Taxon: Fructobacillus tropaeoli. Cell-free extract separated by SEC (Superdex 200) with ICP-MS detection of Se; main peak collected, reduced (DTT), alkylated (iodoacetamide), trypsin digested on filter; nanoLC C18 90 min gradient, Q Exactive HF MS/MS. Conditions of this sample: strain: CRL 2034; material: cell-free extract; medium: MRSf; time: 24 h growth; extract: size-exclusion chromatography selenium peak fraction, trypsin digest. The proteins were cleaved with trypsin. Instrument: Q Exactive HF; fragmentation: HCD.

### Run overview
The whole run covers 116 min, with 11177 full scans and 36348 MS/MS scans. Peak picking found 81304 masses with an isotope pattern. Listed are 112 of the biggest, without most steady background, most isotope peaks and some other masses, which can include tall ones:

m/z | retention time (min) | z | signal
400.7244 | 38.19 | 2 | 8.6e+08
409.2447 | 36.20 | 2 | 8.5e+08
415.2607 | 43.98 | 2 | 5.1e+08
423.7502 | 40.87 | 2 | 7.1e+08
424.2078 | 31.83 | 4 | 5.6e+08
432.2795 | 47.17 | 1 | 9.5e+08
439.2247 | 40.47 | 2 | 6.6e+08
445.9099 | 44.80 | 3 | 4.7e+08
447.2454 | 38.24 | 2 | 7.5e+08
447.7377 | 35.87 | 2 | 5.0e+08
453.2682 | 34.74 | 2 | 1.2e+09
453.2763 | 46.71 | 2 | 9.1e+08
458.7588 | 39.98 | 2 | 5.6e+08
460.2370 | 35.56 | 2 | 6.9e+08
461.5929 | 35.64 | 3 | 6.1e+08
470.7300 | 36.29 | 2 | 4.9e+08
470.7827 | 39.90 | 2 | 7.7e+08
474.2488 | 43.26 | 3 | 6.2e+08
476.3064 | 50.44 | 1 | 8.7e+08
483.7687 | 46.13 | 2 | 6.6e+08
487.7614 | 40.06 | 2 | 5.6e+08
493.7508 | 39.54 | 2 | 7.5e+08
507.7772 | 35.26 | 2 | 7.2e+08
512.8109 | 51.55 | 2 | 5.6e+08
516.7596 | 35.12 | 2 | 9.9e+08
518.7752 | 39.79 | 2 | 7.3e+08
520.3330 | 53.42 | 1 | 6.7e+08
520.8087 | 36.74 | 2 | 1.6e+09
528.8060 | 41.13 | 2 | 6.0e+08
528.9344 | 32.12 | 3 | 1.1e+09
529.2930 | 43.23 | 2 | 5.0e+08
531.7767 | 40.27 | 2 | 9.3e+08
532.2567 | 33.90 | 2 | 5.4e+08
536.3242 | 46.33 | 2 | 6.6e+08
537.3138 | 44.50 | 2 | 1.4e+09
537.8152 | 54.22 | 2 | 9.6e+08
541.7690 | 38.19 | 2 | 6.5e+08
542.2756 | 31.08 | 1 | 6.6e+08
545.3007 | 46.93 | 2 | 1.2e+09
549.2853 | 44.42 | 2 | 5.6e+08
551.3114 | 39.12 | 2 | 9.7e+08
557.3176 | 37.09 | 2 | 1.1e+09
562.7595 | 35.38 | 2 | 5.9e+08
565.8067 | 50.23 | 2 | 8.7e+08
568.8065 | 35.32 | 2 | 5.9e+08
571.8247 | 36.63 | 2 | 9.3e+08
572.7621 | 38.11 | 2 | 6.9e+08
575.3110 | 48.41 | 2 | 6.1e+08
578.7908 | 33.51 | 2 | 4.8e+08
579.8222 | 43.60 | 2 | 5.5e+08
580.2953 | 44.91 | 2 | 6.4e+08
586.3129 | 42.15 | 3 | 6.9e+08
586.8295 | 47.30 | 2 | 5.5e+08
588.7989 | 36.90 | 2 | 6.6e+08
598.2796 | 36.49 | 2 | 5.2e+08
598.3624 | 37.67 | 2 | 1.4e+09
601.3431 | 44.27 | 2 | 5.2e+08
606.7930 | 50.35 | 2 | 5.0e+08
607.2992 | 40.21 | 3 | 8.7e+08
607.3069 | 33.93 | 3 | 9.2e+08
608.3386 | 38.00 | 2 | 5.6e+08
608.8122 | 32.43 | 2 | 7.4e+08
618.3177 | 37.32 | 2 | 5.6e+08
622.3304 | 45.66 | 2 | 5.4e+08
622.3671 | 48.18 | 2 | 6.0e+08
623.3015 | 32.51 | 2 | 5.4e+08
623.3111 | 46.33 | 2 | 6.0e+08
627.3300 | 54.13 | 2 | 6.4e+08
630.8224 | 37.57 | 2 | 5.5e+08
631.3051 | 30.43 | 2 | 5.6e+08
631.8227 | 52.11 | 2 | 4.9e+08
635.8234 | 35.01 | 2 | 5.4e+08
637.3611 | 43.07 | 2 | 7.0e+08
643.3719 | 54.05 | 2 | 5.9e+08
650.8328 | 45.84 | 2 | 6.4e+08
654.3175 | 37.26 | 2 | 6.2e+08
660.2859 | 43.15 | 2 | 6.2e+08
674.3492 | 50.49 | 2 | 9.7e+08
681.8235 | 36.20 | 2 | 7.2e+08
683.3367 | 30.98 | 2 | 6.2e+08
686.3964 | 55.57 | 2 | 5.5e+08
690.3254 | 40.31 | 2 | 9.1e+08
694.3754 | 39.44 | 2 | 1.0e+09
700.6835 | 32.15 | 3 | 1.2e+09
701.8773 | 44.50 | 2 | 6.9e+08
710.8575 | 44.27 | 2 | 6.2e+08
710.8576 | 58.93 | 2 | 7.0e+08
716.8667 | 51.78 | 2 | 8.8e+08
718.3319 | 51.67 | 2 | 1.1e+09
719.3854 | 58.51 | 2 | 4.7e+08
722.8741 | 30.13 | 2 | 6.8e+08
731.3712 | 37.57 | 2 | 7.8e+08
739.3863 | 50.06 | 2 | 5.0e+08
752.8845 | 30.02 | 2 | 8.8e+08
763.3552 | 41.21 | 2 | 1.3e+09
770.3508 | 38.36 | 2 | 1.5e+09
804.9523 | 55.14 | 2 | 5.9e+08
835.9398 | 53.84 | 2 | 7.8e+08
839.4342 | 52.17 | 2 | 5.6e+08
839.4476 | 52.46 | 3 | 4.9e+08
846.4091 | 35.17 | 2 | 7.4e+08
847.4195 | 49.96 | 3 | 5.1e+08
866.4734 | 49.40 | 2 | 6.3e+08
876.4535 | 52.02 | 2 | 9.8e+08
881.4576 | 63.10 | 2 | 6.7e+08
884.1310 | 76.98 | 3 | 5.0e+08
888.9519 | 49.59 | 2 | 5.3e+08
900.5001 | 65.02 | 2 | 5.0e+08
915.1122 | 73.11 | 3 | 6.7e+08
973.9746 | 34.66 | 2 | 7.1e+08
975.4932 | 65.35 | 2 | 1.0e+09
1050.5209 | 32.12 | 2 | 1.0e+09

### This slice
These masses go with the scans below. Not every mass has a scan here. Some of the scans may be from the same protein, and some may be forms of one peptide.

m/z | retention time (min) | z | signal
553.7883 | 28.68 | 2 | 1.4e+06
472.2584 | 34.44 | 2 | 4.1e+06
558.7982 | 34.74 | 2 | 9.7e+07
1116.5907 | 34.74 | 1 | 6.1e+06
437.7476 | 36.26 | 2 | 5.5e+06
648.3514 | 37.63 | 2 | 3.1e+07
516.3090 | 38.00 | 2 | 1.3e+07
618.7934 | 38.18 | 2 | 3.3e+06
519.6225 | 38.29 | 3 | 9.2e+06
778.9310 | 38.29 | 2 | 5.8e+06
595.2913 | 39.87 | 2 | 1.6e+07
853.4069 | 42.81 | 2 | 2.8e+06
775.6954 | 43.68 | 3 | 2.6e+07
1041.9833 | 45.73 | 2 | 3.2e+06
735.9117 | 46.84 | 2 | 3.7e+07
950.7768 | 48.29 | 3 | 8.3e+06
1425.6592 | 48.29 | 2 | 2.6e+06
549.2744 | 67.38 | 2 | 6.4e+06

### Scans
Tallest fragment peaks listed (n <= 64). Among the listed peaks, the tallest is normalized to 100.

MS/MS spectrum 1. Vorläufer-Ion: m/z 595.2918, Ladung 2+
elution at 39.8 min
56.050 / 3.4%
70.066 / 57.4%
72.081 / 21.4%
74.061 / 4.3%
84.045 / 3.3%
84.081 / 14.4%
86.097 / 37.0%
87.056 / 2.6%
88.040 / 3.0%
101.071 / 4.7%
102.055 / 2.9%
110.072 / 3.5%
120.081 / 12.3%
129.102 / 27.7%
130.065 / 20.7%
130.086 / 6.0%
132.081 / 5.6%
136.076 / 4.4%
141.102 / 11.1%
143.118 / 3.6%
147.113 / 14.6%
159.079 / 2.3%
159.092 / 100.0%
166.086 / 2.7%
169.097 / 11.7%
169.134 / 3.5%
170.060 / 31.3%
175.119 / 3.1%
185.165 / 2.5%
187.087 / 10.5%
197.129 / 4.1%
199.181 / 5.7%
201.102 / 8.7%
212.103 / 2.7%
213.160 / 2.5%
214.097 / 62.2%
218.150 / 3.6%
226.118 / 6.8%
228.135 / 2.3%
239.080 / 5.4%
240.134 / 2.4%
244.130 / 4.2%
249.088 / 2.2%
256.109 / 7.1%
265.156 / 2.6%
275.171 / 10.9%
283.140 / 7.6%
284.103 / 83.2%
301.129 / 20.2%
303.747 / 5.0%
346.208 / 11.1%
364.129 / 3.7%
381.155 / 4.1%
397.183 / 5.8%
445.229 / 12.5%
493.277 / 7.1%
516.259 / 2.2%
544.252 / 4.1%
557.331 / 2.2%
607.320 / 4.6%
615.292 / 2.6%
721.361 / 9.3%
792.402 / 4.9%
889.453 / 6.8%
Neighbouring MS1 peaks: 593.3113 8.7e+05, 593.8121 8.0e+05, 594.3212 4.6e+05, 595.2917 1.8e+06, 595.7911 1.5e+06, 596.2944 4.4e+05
Peak identities: 147.11 -> y1, 218.15 -> y2, 275.17 -> y3, 346.21 -> y4, 493.28 -> y5, 607.32 -> y6, 721.36 -> y7, 792.40 -> y8, 889.45 -> y9, 445.23 -> y9 2+, 301.13 -> b2, 129.10 -> y1-H2O, 130.09 -> y1-NH3, 284.10 -> b2-NH3, 381.16 -> b3-NH3, 141.10 -> internal PA-CO, 169.10 -> internal PA, 212.10 -> internal NP, 283.14 -> internal NPA, 397.18 -> internal NPAN, 544.25 -> internal PANNF, 615.29 -> internal PANNFA, 70.07 -> imm. P, 84.08 -> imm. K-NH3, 87.06 -> imm. N, 120.08 -> imm. F, 159.09 -> imm. W
Possible peptides: {"WNPANNFAGAK": "very strong"}
Protein: Contains 28 RHS repeats (RhsA) (R53137_KAKDMLNK_00832, A0ABM9MUM6)

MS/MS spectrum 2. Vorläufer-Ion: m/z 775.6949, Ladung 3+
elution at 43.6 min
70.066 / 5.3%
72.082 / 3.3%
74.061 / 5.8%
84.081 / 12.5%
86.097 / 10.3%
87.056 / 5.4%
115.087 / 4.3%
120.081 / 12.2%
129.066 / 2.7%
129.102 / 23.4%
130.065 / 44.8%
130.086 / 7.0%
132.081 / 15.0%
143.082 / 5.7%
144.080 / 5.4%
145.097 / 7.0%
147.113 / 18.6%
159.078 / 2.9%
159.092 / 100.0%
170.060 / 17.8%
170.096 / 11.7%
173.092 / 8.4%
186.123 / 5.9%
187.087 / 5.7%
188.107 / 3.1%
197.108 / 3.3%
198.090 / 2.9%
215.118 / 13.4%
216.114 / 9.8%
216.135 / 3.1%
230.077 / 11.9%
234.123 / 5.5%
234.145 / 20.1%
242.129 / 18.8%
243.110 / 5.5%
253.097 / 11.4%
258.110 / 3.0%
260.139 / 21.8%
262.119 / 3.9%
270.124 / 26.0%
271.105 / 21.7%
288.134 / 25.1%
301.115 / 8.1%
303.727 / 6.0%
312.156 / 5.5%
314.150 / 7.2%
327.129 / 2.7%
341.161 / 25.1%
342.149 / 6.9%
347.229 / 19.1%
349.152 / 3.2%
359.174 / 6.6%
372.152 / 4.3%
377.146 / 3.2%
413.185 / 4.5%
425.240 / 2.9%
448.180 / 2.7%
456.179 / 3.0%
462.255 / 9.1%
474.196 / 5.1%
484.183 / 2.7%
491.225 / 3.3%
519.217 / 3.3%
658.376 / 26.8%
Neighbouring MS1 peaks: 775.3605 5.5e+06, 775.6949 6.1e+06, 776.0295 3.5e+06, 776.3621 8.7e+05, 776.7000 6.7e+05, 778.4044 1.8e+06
Peak identities: 147.11 -> y1, 74.06 -> y1 2+, 234.15 -> y2, 347.23 -> y3, 462.26 -> y4, 658.38 -> y6, 288.13 -> b2, 359.17 -> b3, 129.10 -> y1-H2O, 130.09 -> y1-NH3, 216.14 -> y2-H2O, 270.12 -> b2-H2O, 341.16 -> b3-H2O, 260.14 -> a2, 115.09 -> internal AA-CO, 129.07 -> internal GA, 143.08 -> internal AA, 145.10 -> internal TA-CO, 173.09 -> internal TA, 186.12 -> internal GK, 230.08 -> internal DN, 234.12 -> internal NF-CO, 258.11 -> internal AAD, 262.12 -> internal NF, 301.12 -> internal ADN, 312.16 -> internal PVD, 349.15 -> internal NFS, 372.15 -> internal AADN, 377.15 -> internal DNF, 425.24 -> internal PVDL, 448.18 -> internal ADNF, 70.07 -> imm. P, 72.08 -> imm. V, 84.08 -> imm. K-NH3, 86.10 -> imm. L/I, 87.06 -> imm. N, 120.08 -> imm. F, 159.09 -> imm. W
Possible peptides: {"WTAADNFSGATDEDGKPVDLSK picked at isotope +1": "strong"}
Protein: Contains 28 RHS repeats (RhsA) (R53137_KAKDMLNK_00832, A0ABM9MUM6)

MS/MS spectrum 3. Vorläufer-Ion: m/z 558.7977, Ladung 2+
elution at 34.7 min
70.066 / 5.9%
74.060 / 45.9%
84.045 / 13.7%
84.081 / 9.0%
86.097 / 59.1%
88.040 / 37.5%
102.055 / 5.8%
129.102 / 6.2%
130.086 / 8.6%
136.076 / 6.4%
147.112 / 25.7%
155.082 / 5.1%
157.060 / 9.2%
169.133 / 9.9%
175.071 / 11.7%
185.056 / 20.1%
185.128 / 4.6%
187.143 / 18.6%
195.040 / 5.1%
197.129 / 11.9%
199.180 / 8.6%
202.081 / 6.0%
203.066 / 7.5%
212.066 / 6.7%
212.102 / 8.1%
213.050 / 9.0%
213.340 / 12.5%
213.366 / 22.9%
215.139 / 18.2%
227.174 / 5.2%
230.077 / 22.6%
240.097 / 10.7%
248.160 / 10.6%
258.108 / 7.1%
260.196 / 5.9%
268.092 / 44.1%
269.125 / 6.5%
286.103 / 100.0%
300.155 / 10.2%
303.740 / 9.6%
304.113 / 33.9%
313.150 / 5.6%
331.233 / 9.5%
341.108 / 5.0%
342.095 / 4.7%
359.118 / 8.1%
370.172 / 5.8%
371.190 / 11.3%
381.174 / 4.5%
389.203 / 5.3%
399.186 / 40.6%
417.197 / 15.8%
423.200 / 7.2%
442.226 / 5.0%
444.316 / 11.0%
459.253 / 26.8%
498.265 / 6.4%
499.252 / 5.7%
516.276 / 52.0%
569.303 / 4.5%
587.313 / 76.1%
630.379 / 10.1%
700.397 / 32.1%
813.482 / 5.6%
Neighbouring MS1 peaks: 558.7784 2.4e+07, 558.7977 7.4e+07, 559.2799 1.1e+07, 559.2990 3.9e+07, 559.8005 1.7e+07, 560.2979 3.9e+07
Peak identities: 147.11 -> y1, 248.16 -> y2, 459.25 -> y4, 516.28 -> y5, 587.31 -> y6, 700.40 -> y7, 813.48 -> y8, 203.07 -> b2, 304.11 -> b3, 417.20 -> b4, 129.10 -> y1-H2O, 130.09 -> y1-NH3, 442.23 -> y4-NH3, 498.27 -> y5-H2O, 499.25 -> y5-NH3, 569.30 -> y6-H2O, 185.06 -> b2-H2O, 286.10 -> b3-H2O, 399.19 -> b4-H2O, 88.04 -> a1, 175.07 -> a2, 389.20 -> a4, 155.08 -> internal GP, 185.13 -> internal IA, 187.14 -> internal TL-CO, 197.13 -> internal TL-H2O, 199.18 -> internal LI-CO, 212.10 -> internal PN, 215.14 -> internal TL, 227.17 -> internal LI, 269.13 -> internal GPN, 313.15 -> internal PNT, 370.17 -> internal GPNT, 70.07 -> imm. P, 74.06 -> imm. T, 84.08 -> imm. K-NH3, 86.10 -> imm. L/I
Possible peptides: {"DSTLIAGPNTK": "very strong"}
Protein: Contains 28 RHS repeats (RhsA) (R53137_KAKDMLNK_00832, A0ABM9MUM6)

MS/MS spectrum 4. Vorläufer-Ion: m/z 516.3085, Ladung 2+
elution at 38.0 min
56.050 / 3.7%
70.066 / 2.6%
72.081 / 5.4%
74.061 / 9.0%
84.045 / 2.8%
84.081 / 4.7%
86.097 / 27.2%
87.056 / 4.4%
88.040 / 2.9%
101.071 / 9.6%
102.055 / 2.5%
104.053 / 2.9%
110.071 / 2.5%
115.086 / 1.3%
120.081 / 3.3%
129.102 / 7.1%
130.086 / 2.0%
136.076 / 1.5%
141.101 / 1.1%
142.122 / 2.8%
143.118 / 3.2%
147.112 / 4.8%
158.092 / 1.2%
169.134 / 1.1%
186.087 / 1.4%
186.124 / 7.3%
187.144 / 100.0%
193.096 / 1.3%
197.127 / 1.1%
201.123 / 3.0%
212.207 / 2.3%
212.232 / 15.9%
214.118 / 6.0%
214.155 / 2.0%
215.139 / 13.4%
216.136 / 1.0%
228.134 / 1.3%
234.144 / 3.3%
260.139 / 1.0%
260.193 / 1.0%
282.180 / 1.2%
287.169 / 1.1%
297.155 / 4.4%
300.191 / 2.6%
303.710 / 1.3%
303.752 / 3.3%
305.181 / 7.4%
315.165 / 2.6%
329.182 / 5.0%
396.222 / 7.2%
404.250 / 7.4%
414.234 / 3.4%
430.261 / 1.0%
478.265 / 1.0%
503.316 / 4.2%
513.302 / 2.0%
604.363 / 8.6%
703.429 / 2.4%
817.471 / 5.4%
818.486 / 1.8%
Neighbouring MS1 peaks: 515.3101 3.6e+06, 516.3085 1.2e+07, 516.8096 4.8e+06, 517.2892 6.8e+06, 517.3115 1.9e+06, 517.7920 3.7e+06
Peak identities: 147.11 -> y1, 234.14 -> y2, 305.18 -> y3, 404.25 -> y4, 503.32 -> y5, 604.36 -> y6, 703.43 -> y7, 817.47 -> y8, 215.14 -> b2, 329.18 -> b3, 129.10 -> y1-H2O, 130.09 -> y1-NH3, 216.14 -> y2-H2O, 287.17 -> y3-H2O, 197.13 -> b2-H2O, 74.06 -> a1, 187.14 -> a2, 186.12 -> internal NV-CO, 201.12 -> internal VT, 214.12 -> internal NV, 228.13 -> internal IN, 282.18 -> internal VTV-H2O, 297.16 -> internal NVT-H2O, 300.19 -> internal VTV, 315.17 -> internal NVT, 414.23 -> internal NVTV, 72.08 -> imm. V, 84.08 -> imm. K-NH3, 86.10 -> imm. L/I, 87.06 -> imm. N
Possible peptides: {"TINVTVVASK": "very strong"}
Protein: Contains 28 RHS repeats (RhsA) (R53137_KAKDMLNK_00832, A0ABM9MUM6)

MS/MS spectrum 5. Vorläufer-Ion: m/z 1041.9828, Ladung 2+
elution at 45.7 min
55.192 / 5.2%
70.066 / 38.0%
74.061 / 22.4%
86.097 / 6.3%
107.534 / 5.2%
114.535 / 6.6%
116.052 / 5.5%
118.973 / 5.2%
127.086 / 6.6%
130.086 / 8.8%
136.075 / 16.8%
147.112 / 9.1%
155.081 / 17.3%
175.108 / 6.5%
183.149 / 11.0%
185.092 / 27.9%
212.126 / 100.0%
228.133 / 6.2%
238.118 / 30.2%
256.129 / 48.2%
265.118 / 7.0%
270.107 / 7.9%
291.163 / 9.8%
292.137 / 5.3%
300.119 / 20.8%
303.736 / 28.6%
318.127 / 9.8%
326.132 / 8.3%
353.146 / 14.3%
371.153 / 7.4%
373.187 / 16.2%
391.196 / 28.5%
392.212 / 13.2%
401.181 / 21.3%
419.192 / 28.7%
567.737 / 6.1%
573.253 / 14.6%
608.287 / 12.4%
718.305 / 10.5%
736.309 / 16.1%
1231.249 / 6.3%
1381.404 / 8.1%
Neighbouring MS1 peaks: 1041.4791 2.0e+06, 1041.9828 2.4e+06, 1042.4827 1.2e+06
Peak identities: 147.11 -> y1, 291.16 -> y3, 392.21 -> y4, 608.29 -> y6, 318.13 -> b3, 573.25 -> b6, 736.31 -> b7, 130.09 -> y1-NH3, 185.09 -> b2-H2O, 300.12 -> b3-H2O, 718.31 -> b7-H2O, 74.06 -> a1, 175.11 -> a2, 238.12 -> internal PGT-H2O, 256.13 -> internal PGT, 270.11 -> internal DPG, 371.15 -> internal TDPG, 419.19 -> internal PGTY, 70.07 -> imm. P, 86.10 -> imm. L/I, 136.08 -> imm. Y
Possible peptides: {"TTDPGTYPITYTYTDTSGK picked at isotope +1": "strong"}
Protein: Contains 28 RHS repeats (RhsA) (R53137_KAKDMLNK_00832, A0ABM9MUM6)

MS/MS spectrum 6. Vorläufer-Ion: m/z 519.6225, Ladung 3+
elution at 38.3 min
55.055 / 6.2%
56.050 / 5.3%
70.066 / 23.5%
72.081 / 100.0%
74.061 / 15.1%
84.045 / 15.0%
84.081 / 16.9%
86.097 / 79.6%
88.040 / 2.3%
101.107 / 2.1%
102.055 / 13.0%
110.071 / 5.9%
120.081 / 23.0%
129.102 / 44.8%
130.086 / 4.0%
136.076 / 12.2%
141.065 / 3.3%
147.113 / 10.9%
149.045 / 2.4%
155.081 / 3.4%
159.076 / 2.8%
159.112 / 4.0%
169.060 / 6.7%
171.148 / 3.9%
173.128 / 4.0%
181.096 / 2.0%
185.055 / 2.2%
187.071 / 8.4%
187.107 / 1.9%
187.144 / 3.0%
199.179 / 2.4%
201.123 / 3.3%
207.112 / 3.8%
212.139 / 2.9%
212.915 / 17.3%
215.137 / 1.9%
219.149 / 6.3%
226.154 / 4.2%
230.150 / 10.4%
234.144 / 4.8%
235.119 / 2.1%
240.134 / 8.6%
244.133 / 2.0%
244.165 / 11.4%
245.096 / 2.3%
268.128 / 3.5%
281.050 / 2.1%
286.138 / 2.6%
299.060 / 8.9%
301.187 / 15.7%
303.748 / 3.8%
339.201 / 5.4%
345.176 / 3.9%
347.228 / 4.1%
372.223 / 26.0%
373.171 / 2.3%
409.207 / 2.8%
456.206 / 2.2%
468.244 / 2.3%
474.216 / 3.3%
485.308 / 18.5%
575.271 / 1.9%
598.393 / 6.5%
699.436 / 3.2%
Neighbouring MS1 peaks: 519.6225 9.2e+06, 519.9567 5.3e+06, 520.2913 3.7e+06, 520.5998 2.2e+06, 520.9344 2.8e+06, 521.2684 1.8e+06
Peak identities: 147.11 -> y1, 74.06 -> y1 2+, 244.17 -> y2, 301.19 -> y3, 372.22 -> y4, 485.31 -> y5, 598.39 -> y6, 699.44 -> y7, 187.07 -> b2, 286.14 -> b3, 129.10 -> y1-H2O, 130.09 -> y1-NH3, 226.15 -> y2-H2O, 169.06 -> b2-H2O, 268.13 -> b3-H2O, 468.24 -> b5-H2O, 102.06 -> a1, 159.08 -> a2, 155.08 -> internal GP, 173.13 -> internal VT-CO, 187.14 -> internal TL-CO, 201.12 -> internal VT, 212.14 -> internal TK-H2O, 215.14 -> internal TL, 230.15 -> internal TK, 339.20 -> internal IAGP, 345.18 -> internal TKD, 373.17 -> internal KDE, 474.22 -> internal TKDE, 70.07 -> imm. P, 72.08 -> imm. V, 84.05 -> imm. E-H2O, 84.08 -> imm. K-NH3, 86.10 -> imm. L/I, 88.04 -> imm. D, 101.11 -> imm. K
Possible peptides: {"EGVVTKDETLIAGPK": "very strong"}
Protein: Contains 28 RHS repeats (RhsA) (R53137_KAKDMLNK_00832, A0ABM9MUM6)

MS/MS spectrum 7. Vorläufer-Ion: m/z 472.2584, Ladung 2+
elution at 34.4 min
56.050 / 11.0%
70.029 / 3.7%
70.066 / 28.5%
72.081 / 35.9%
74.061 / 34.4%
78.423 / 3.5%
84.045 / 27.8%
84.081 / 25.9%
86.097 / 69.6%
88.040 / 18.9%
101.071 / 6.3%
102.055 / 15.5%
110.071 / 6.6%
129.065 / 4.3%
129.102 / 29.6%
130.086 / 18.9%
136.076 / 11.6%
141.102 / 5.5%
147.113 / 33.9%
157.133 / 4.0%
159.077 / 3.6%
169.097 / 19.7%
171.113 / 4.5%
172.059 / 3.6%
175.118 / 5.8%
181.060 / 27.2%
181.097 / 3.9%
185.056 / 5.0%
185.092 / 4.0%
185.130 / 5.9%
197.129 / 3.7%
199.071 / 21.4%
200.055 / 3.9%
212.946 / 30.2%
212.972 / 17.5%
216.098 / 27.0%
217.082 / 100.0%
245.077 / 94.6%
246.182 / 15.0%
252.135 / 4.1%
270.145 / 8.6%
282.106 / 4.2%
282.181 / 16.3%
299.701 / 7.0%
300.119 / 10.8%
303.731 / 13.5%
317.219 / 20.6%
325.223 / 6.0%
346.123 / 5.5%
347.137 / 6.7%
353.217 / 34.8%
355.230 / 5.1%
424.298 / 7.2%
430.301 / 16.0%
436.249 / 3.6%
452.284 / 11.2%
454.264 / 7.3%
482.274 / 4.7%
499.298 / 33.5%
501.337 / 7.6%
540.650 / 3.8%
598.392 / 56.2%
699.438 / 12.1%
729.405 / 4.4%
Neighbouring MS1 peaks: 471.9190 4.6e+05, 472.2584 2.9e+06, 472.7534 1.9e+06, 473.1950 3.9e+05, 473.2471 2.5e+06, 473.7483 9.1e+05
Against scan 6, the neutral mass is about 613.34 Da lighter. The peaks in common include that scan's y1, y6 and y7.
Peak identities: 147.11 -> y1, 598.39 -> y6, 299.70 -> y6 2+, 699.44 -> y7, 245.08 -> b2, 346.12 -> b3, 129.10 -> y1-H2O, 130.09 -> y1-NH3, 88.04 -> a1, 217.08 -> a2, 101.07 -> internal AG-CO, 129.07 -> internal AG, 157.13 -> internal IA-CO, 185.13 -> internal IA, 70.07 -> imm. P, 74.06 -> imm. T, 84.05 -> imm. E-H2O, 84.08 -> imm. K-NH3, 86.10 -> imm. L/I, 102.06 -> imm. E
Possible peptides: {"DETLIAGPK": "moderate"}
Protein: Contains 28 RHS repeats (RhsA) (R53137_KAKDMLNK_00832, A0ABM9MUM6), if the peptide is right

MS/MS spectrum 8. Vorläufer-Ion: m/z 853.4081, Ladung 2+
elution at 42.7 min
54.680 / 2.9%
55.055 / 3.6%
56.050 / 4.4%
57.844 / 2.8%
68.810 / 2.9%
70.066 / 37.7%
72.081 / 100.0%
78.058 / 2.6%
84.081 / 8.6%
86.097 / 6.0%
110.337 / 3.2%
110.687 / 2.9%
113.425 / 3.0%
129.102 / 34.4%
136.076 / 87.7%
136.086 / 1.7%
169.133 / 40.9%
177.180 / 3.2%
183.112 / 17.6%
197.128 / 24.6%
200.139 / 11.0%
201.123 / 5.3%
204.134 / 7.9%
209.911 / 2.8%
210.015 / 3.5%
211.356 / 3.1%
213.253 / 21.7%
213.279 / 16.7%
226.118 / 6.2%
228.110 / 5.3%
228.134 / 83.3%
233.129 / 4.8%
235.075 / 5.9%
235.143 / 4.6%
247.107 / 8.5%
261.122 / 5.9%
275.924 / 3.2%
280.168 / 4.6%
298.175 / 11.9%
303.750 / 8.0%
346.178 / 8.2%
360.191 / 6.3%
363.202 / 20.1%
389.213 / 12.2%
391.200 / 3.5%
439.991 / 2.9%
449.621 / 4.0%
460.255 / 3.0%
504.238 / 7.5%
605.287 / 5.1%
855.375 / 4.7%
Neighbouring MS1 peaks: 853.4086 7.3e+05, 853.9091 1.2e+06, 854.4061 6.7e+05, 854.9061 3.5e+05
Peak identities: 204.13 -> y2, 389.21 -> y4, 504.24 -> y5, 605.29 -> y6, 855.38 -> y8, 228.13 -> b3, 391.20 -> b4, 129.10 -> y1-H2O, 200.14 -> a3, 363.20 -> a4, 169.13 -> internal PV-CO, 183.11 -> internal VT-H2O, 197.13 -> internal PV, 201.12 -> internal VT, 233.13 -> internal YP-CO, 261.12 -> internal YP, 298.18 -> internal PVT, 360.19 -> internal VYP, 70.07 -> imm. P, 72.08 -> imm. V, 84.08 -> imm. K-NH3, 136.08 -> imm. Y
Possible peptides: {"AGVYPVTYSYTDGQGK": "strong"}
Protein: Contains 28 RHS repeats (RhsA) (R53137_KAKDMLNK_00832, A0ABM9MUM6)

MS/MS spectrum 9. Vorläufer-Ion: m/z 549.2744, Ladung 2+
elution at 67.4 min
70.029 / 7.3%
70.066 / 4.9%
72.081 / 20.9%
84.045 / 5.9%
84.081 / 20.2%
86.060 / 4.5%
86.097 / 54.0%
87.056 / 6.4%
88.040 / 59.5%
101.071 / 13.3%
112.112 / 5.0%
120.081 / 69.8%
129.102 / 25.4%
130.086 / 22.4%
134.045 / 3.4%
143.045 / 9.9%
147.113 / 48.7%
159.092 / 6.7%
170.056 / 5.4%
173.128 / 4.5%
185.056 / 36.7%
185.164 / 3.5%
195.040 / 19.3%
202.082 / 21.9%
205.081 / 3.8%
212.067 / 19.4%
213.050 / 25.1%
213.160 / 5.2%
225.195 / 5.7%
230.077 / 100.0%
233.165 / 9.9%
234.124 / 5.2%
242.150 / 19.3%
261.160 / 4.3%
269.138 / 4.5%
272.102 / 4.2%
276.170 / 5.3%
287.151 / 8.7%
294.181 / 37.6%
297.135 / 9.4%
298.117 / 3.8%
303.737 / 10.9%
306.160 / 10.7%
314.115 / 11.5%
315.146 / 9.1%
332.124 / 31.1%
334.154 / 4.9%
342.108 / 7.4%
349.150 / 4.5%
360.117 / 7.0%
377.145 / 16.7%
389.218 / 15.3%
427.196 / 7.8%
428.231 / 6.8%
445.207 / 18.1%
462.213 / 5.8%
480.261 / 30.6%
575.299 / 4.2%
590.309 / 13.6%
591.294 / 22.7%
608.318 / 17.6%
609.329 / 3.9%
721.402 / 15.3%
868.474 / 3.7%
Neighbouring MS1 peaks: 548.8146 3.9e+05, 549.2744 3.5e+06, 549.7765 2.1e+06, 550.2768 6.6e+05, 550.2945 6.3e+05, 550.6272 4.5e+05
Peak identities: 147.11 -> y1, 294.18 -> y2, 480.26 -> y3, 608.32 -> y4, 721.40 -> y5, 868.47 -> y6, 230.08 -> b2, 377.15 -> b3, 129.10 -> y1-H2O, 130.09 -> y1-NH3, 276.17 -> y2-H2O, 590.31 -> y4-H2O, 591.29 -> y4-NH3, 212.07 -> b2-H2O, 213.05 -> b2-NH3, 360.12 -> b3-NH3, 88.04 -> a1, 202.08 -> a2, 349.15 -> a3, 233.17 -> internal FL-CO, 242.15 -> internal LQ, 261.16 -> internal FL, 287.15 -> internal QW-CO, 306.16 -> internal WF-CO, 315.15 -> internal QW, 334.15 -> internal WF, 389.22 -> internal FLQ, 428.23 -> internal LQW, 462.21 -> internal QWF, 575.30 -> internal FLQW, 84.05 -> imm. Q-NH3, 84.08 -> imm. K-NH3, 86.10 -> imm. L/I, 87.06 -> imm. N, 101.07 -> imm. Q, 120.08 -> imm. F, 159.09 -> imm. W
Possible peptides: {"DNFLQWFK": "very strong"}
Protein: Contains 28 RHS repeats (RhsA) (R53137_KAKDMLNK_00832, A0ABM9MUM6)

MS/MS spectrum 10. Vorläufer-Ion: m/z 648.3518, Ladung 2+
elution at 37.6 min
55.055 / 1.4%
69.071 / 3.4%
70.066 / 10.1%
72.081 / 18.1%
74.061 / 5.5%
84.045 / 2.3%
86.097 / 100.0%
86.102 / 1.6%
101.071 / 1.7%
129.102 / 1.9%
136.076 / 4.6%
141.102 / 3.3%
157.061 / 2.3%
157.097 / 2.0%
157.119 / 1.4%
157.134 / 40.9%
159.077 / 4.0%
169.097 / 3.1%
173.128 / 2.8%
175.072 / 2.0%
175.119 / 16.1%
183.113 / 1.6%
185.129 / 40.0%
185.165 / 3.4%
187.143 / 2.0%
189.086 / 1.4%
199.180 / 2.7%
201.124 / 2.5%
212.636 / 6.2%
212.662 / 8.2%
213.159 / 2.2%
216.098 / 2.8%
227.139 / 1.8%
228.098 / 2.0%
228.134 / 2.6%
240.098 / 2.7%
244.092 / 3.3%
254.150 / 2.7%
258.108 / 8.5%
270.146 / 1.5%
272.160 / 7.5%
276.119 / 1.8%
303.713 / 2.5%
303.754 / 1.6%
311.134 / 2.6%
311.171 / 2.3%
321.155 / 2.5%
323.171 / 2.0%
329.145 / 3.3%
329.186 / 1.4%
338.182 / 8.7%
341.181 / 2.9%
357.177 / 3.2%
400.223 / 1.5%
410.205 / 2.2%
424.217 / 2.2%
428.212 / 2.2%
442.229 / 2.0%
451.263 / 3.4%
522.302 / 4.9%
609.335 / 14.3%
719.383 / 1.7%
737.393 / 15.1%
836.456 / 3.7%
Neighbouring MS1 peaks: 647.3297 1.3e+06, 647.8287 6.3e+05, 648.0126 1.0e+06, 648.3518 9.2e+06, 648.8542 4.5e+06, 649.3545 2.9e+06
Peak identities: 175.12 -> y1, 338.18 -> y2, 451.26 -> y3, 522.30 -> y4, 609.34 -> y5, 737.39 -> y6, 836.46 -> y7, 185.13 -> b2, 272.16 -> b3, 321.16 -> y2-NH3, 719.38 -> y6-H2O, 254.15 -> b3-H2O, 341.18 -> b4-H2O, 442.23 -> b5-H2O, 157.13 -> a2, 157.06 -> internal SS-H2O, 159.08 -> internal AS, 173.13 -> internal TV-CO, 175.07 -> internal SS, 183.11 -> internal TV-H2O, 189.09 -> internal ST, 201.12 -> internal TV, 216.10 -> internal QS, 228.13 -> internal VQ, 258.11 -> internal SST-H2O, 276.12 -> internal SST, 72.08 -> imm. V, 74.06 -> imm. T, 84.05 -> imm. Q-NH3, 86.10 -> imm. L/I, 101.07 -> imm. Q, 136.08 -> imm. Y
Possible peptides: {"IASSTVQSAIYR": "very strong"}
Protein: Contains 28 RHS repeats (RhsA) (R53137_KAKDMLNK_00832, A0ABM9MUM6)

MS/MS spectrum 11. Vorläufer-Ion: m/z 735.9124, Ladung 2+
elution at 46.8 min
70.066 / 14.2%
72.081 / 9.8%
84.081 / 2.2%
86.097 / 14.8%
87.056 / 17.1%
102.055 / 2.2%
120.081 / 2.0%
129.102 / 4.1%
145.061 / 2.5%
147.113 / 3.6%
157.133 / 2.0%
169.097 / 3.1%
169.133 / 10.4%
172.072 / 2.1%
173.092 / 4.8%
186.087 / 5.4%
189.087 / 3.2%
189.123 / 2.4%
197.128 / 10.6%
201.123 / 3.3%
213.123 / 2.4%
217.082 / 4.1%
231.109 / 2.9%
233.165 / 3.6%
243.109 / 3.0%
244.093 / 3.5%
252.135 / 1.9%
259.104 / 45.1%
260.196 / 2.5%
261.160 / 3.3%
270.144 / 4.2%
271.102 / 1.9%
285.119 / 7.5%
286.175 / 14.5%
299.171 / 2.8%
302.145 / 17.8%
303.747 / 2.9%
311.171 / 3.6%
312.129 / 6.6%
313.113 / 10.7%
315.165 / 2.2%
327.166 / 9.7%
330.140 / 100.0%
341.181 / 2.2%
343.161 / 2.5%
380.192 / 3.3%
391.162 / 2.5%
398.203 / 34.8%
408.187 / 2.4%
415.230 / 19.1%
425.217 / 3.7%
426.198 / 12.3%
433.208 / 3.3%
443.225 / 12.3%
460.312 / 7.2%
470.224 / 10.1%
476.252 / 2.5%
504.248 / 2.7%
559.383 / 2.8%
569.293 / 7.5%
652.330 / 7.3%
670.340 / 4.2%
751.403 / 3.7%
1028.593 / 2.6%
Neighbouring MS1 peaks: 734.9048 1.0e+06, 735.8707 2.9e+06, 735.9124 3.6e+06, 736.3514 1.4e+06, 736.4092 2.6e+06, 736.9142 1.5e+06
Peak identities: 147.11 -> y1, 260.20 -> y2, 460.31 -> y4, 559.38 -> y5, 1028.59 -> y10, 145.06 -> b2, 259.10 -> b3, 330.14 -> b4, 443.23 -> b5, 129.10 -> y1-H2O, 312.13 -> b4-H2O, 313.11 -> b4-NH3, 425.22 -> b5-H2O, 426.20 -> b5-NH3, 231.11 -> a3, 302.15 -> a4, 415.23 -> a5, 169.10 -> internal PA, 172.07 -> internal GN, 173.09 -> internal AT, 186.09 -> internal NA, 201.12 -> internal VT, 243.11 -> internal GNA, 252.14 -> internal PAT-H2O, 270.14 -> internal PAT, 299.17 -> internal NAI, 341.18 -> internal PATA, 470.22 -> internal PATAE, 569.29 -> internal PATAEV, 70.07 -> imm. P, 72.08 -> imm. V, 84.08 -> imm. K-NH3, 86.10 -> imm. L/I, 87.06 -> imm. N, 102.06 -> imm. E
Possible peptides: {"SGNAIPATAEVTVLK": "very strong"}
Protein: Contains 28 RHS repeats (RhsA) (R53137_KAKDMLNK_00832, A0ABM9MUM6)

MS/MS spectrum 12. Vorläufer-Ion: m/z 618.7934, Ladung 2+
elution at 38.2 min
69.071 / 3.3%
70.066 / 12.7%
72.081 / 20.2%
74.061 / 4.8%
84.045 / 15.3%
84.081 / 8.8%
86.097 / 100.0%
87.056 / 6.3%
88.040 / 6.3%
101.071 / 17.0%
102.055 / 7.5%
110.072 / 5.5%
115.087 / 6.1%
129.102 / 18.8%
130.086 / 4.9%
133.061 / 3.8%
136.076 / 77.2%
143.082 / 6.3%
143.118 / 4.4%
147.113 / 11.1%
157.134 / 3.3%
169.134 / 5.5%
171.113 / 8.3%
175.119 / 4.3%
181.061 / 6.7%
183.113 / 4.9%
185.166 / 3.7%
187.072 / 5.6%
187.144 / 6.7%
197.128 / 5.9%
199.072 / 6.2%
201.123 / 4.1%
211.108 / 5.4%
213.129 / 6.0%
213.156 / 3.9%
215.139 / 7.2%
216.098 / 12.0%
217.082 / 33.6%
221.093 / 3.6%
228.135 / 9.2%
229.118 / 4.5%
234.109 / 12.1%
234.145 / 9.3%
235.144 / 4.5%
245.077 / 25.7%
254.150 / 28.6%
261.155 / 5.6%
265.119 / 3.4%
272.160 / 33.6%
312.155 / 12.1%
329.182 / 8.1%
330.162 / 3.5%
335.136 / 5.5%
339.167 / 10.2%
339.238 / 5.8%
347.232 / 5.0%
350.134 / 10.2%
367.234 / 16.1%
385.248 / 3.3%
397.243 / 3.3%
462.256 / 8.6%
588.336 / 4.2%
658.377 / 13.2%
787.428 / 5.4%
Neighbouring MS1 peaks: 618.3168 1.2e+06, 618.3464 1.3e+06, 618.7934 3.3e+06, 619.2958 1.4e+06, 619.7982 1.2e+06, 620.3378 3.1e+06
Peak identities: 147.11 -> y1, 234.15 -> y2, 347.23 -> y3, 462.26 -> y4, 658.38 -> y6, 245.08 -> b2, 129.10 -> y1-H2O, 130.09 -> y1-NH3, 272.16 -> y5-H2O 2+, 88.04 -> a1, 217.08 -> a2, 169.13 -> internal PV-CO, 183.11 -> internal IS-H2O, 197.13 -> internal PV, 201.12 -> internal IS, 221.09 -> internal YG, 229.12 -> internal DI, 312.16 -> internal PVD, 335.14 -> internal YGN, 350.13 -> internal EYG, 70.07 -> imm. P, 72.08 -> imm. V, 84.05 -> imm. E-H2O, 84.08 -> imm. K-NH3, 86.10 -> imm. L/I, 87.06 -> imm. N, 102.06 -> imm. E, 136.08 -> imm. Y
Possible peptides: {"DEYGNPVDISK": "very strong"}
Protein: Contains 28 RHS repeats (RhsA) (R53137_KAKDMLNK_00832, A0ABM9MUM6)

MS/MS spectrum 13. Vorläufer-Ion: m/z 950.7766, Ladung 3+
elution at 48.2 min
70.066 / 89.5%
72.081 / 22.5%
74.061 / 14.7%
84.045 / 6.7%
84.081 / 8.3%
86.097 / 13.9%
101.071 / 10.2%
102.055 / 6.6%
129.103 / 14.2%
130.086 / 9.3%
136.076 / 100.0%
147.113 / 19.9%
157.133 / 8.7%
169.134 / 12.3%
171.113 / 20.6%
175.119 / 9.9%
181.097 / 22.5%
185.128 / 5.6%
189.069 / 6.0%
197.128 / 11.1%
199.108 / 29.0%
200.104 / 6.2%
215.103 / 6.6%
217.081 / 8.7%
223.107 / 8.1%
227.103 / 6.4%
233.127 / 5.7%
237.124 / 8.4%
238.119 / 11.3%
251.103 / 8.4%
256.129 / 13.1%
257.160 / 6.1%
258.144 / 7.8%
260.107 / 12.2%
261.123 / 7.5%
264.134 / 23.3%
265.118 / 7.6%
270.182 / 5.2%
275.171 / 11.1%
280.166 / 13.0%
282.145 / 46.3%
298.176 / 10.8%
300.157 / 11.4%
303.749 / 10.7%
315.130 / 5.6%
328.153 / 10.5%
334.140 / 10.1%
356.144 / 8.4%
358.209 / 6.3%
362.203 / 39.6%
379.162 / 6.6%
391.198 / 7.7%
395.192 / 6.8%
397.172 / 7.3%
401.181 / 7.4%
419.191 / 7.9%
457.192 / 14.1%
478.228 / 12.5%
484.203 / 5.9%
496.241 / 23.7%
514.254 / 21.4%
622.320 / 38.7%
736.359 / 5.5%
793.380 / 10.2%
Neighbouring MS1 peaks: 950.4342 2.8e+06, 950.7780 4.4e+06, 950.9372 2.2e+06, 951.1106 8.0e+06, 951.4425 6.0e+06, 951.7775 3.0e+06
Peak identities: 147.11 -> y1, 74.06 -> y1 2+, 275.17 -> y2, 362.20 -> y3, 622.32 -> y5, 736.36 -> y6, 793.38 -> y7, 215.10 -> b2, 514.25 -> b5, 129.10 -> y1-H2O, 130.09 -> y1-NH3, 257.16 -> y2-H2O, 258.14 -> y2-NH3, 395.19 -> b4-H2O, 496.24 -> b5-H2O, 169.13 -> internal PV-CO, 171.11 -> internal PT-CO, 181.10 -> internal PT-H2O, 197.13 -> internal PV, 199.11 -> internal PT, 200.10 -> internal AQ, 217.08 -> internal TD, 223.11 -> internal YS-CO, 233.13 -> internal YP-CO, 237.12 -> internal TY-CO, 238.12 -> internal TPG-H2O, 251.10 -> internal YS, 256.13 -> internal TPG, 261.12 -> internal YP, 265.12 -> internal TY, 280.17 -> internal PVT-H2O, 282.15 -> internal PTT-H2O, 298.18 -> internal PVT, 300.16 -> internal PTT, 315.13 -> internal DAQ, 379.16 -> internal YSQ, 419.19 -> internal PGTY, 70.07 -> imm. P, 72.08 -> imm. V, 84.05 -> imm. Q-NH3, 84.08 -> imm. K-NH3, 101.07 -> imm. Q, 136.08 -> imm. Y
Possible peptides: {"VDPTTPGTYPVTYSYTDAQGNPYSQK": "strong"}
Protein: Contains 28 RHS repeats (RhsA) (R53137_KAKDMLNK_00832, A0ABM9MUM6)

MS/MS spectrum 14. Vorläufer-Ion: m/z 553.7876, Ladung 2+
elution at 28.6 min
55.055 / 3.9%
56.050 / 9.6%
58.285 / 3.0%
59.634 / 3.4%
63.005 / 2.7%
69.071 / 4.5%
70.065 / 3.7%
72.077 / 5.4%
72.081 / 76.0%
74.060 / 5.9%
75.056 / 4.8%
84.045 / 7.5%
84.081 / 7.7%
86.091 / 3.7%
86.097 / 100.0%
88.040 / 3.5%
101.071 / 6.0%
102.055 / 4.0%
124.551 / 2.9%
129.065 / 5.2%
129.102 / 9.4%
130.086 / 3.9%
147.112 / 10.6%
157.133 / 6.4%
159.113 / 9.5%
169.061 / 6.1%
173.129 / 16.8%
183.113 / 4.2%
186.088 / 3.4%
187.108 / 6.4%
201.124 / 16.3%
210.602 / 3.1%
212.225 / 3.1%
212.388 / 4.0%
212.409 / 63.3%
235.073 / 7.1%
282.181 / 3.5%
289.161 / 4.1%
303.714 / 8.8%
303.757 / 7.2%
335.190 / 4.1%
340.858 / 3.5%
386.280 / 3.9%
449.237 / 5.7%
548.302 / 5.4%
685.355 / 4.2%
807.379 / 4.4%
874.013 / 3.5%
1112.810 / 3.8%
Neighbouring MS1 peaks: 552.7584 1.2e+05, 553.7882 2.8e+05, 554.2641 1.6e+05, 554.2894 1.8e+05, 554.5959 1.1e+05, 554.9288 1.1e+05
Peak identities: 147.11 -> y1, 335.19 -> y3, 449.24 -> y4, 548.30 -> y5, 807.38 -> y8, 201.12 -> b2, 129.10 -> y1-H2O, 130.09 -> y1-NH3, 183.11 -> b2-H2O, 282.18 -> b3-H2O, 173.13 -> a2, 159.11 -> internal SV-CO, 187.11 -> internal SV, 72.08 -> imm. V, 74.06 -> imm. T, 84.08 -> imm. K-NH3, 86.10 -> imm. L/I, 88.04 -> imm. D
Possible peptides: {"ISVSGDVNTSK": "very strong"}
Protein: Contains 28 RHS repeats (RhsA) (R53137_KAKDMLNK_00832, A0ABM9MUM6)

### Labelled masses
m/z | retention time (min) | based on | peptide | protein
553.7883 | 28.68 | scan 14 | ISVSGDVNTSK | Contains 28 RHS repeats (RhsA) (A0ABM9MUM6)
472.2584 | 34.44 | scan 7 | DETLIAGPK (uncertain) | Contains 28 RHS repeats (RhsA) (A0ABM9MUM6), if the peptide is right
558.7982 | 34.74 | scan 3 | DSTLIAGPNTK | Contains 28 RHS repeats (RhsA) (A0ABM9MUM6)
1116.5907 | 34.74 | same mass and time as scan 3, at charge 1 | DSTLIAGPNTK | Contains 28 RHS repeats (RhsA) (A0ABM9MUM6)
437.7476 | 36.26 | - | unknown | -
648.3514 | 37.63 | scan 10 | IASSTVQSAIYR | Contains 28 RHS repeats (RhsA) (A0ABM9MUM6)
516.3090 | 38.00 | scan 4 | TINVTVVASK | Contains 28 RHS repeats (RhsA) (A0ABM9MUM6)
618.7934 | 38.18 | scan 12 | DEYGNPVDISK | Contains 28 RHS repeats (RhsA) (A0ABM9MUM6)
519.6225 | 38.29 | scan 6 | EGVVTKDETLIAGPK | Contains 28 RHS repeats (RhsA) (A0ABM9MUM6)
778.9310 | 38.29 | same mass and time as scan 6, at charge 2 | EGVVTKDETLIAGPK | Contains 28 RHS repeats (RhsA) (A0ABM9MUM6)
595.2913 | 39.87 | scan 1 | WNPANNFAGAK | Contains 28 RHS repeats (RhsA) (A0ABM9MUM6)
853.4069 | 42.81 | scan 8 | AGVYPVTYSYTDGQGK | Contains 28 RHS repeats (RhsA) (A0ABM9MUM6)
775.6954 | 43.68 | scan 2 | WTAADNFSGATDEDGKPVDLSK picked at isotope +1 | Contains 28 RHS repeats (RhsA) (A0ABM9MUM6)
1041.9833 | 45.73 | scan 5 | TTDPGTYPITYTYTDTSGK picked at isotope +1 | Contains 28 RHS repeats (RhsA) (A0ABM9MUM6)
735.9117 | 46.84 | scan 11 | SGNAIPATAEVTVLK | Contains 28 RHS repeats (RhsA) (A0ABM9MUM6)
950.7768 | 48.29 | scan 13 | VDPTTPGTYPVTYSYTDAQGNPYSQK | Contains 28 RHS repeats (RhsA) (A0ABM9MUM6)
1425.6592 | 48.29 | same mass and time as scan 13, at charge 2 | VDPTTPGTYPVTYSYTDAQGNPYSQK | Contains 28 RHS repeats (RhsA) (A0ABM9MUM6)
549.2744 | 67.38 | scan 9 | DNFLQWFK | Contains 28 RHS repeats (RhsA) (A0ABM9MUM6)

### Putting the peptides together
- Scans 1, 2, 3, 4, 5, 6, 8, 9, 10, 11, 12, 13 and 14: 13 peptides of Contains 28 RHS repeats (RhsA) (R53137_KAKDMLNK_00832, A0ABM9MUM6). These scans cover residues 254-261, 486-497, 616-634, 753-790, 955-979, 1028-1042, 1291-1312, 1411-1436 and 1463-1484 of its 2369 residues. Scan 7 may belong here too.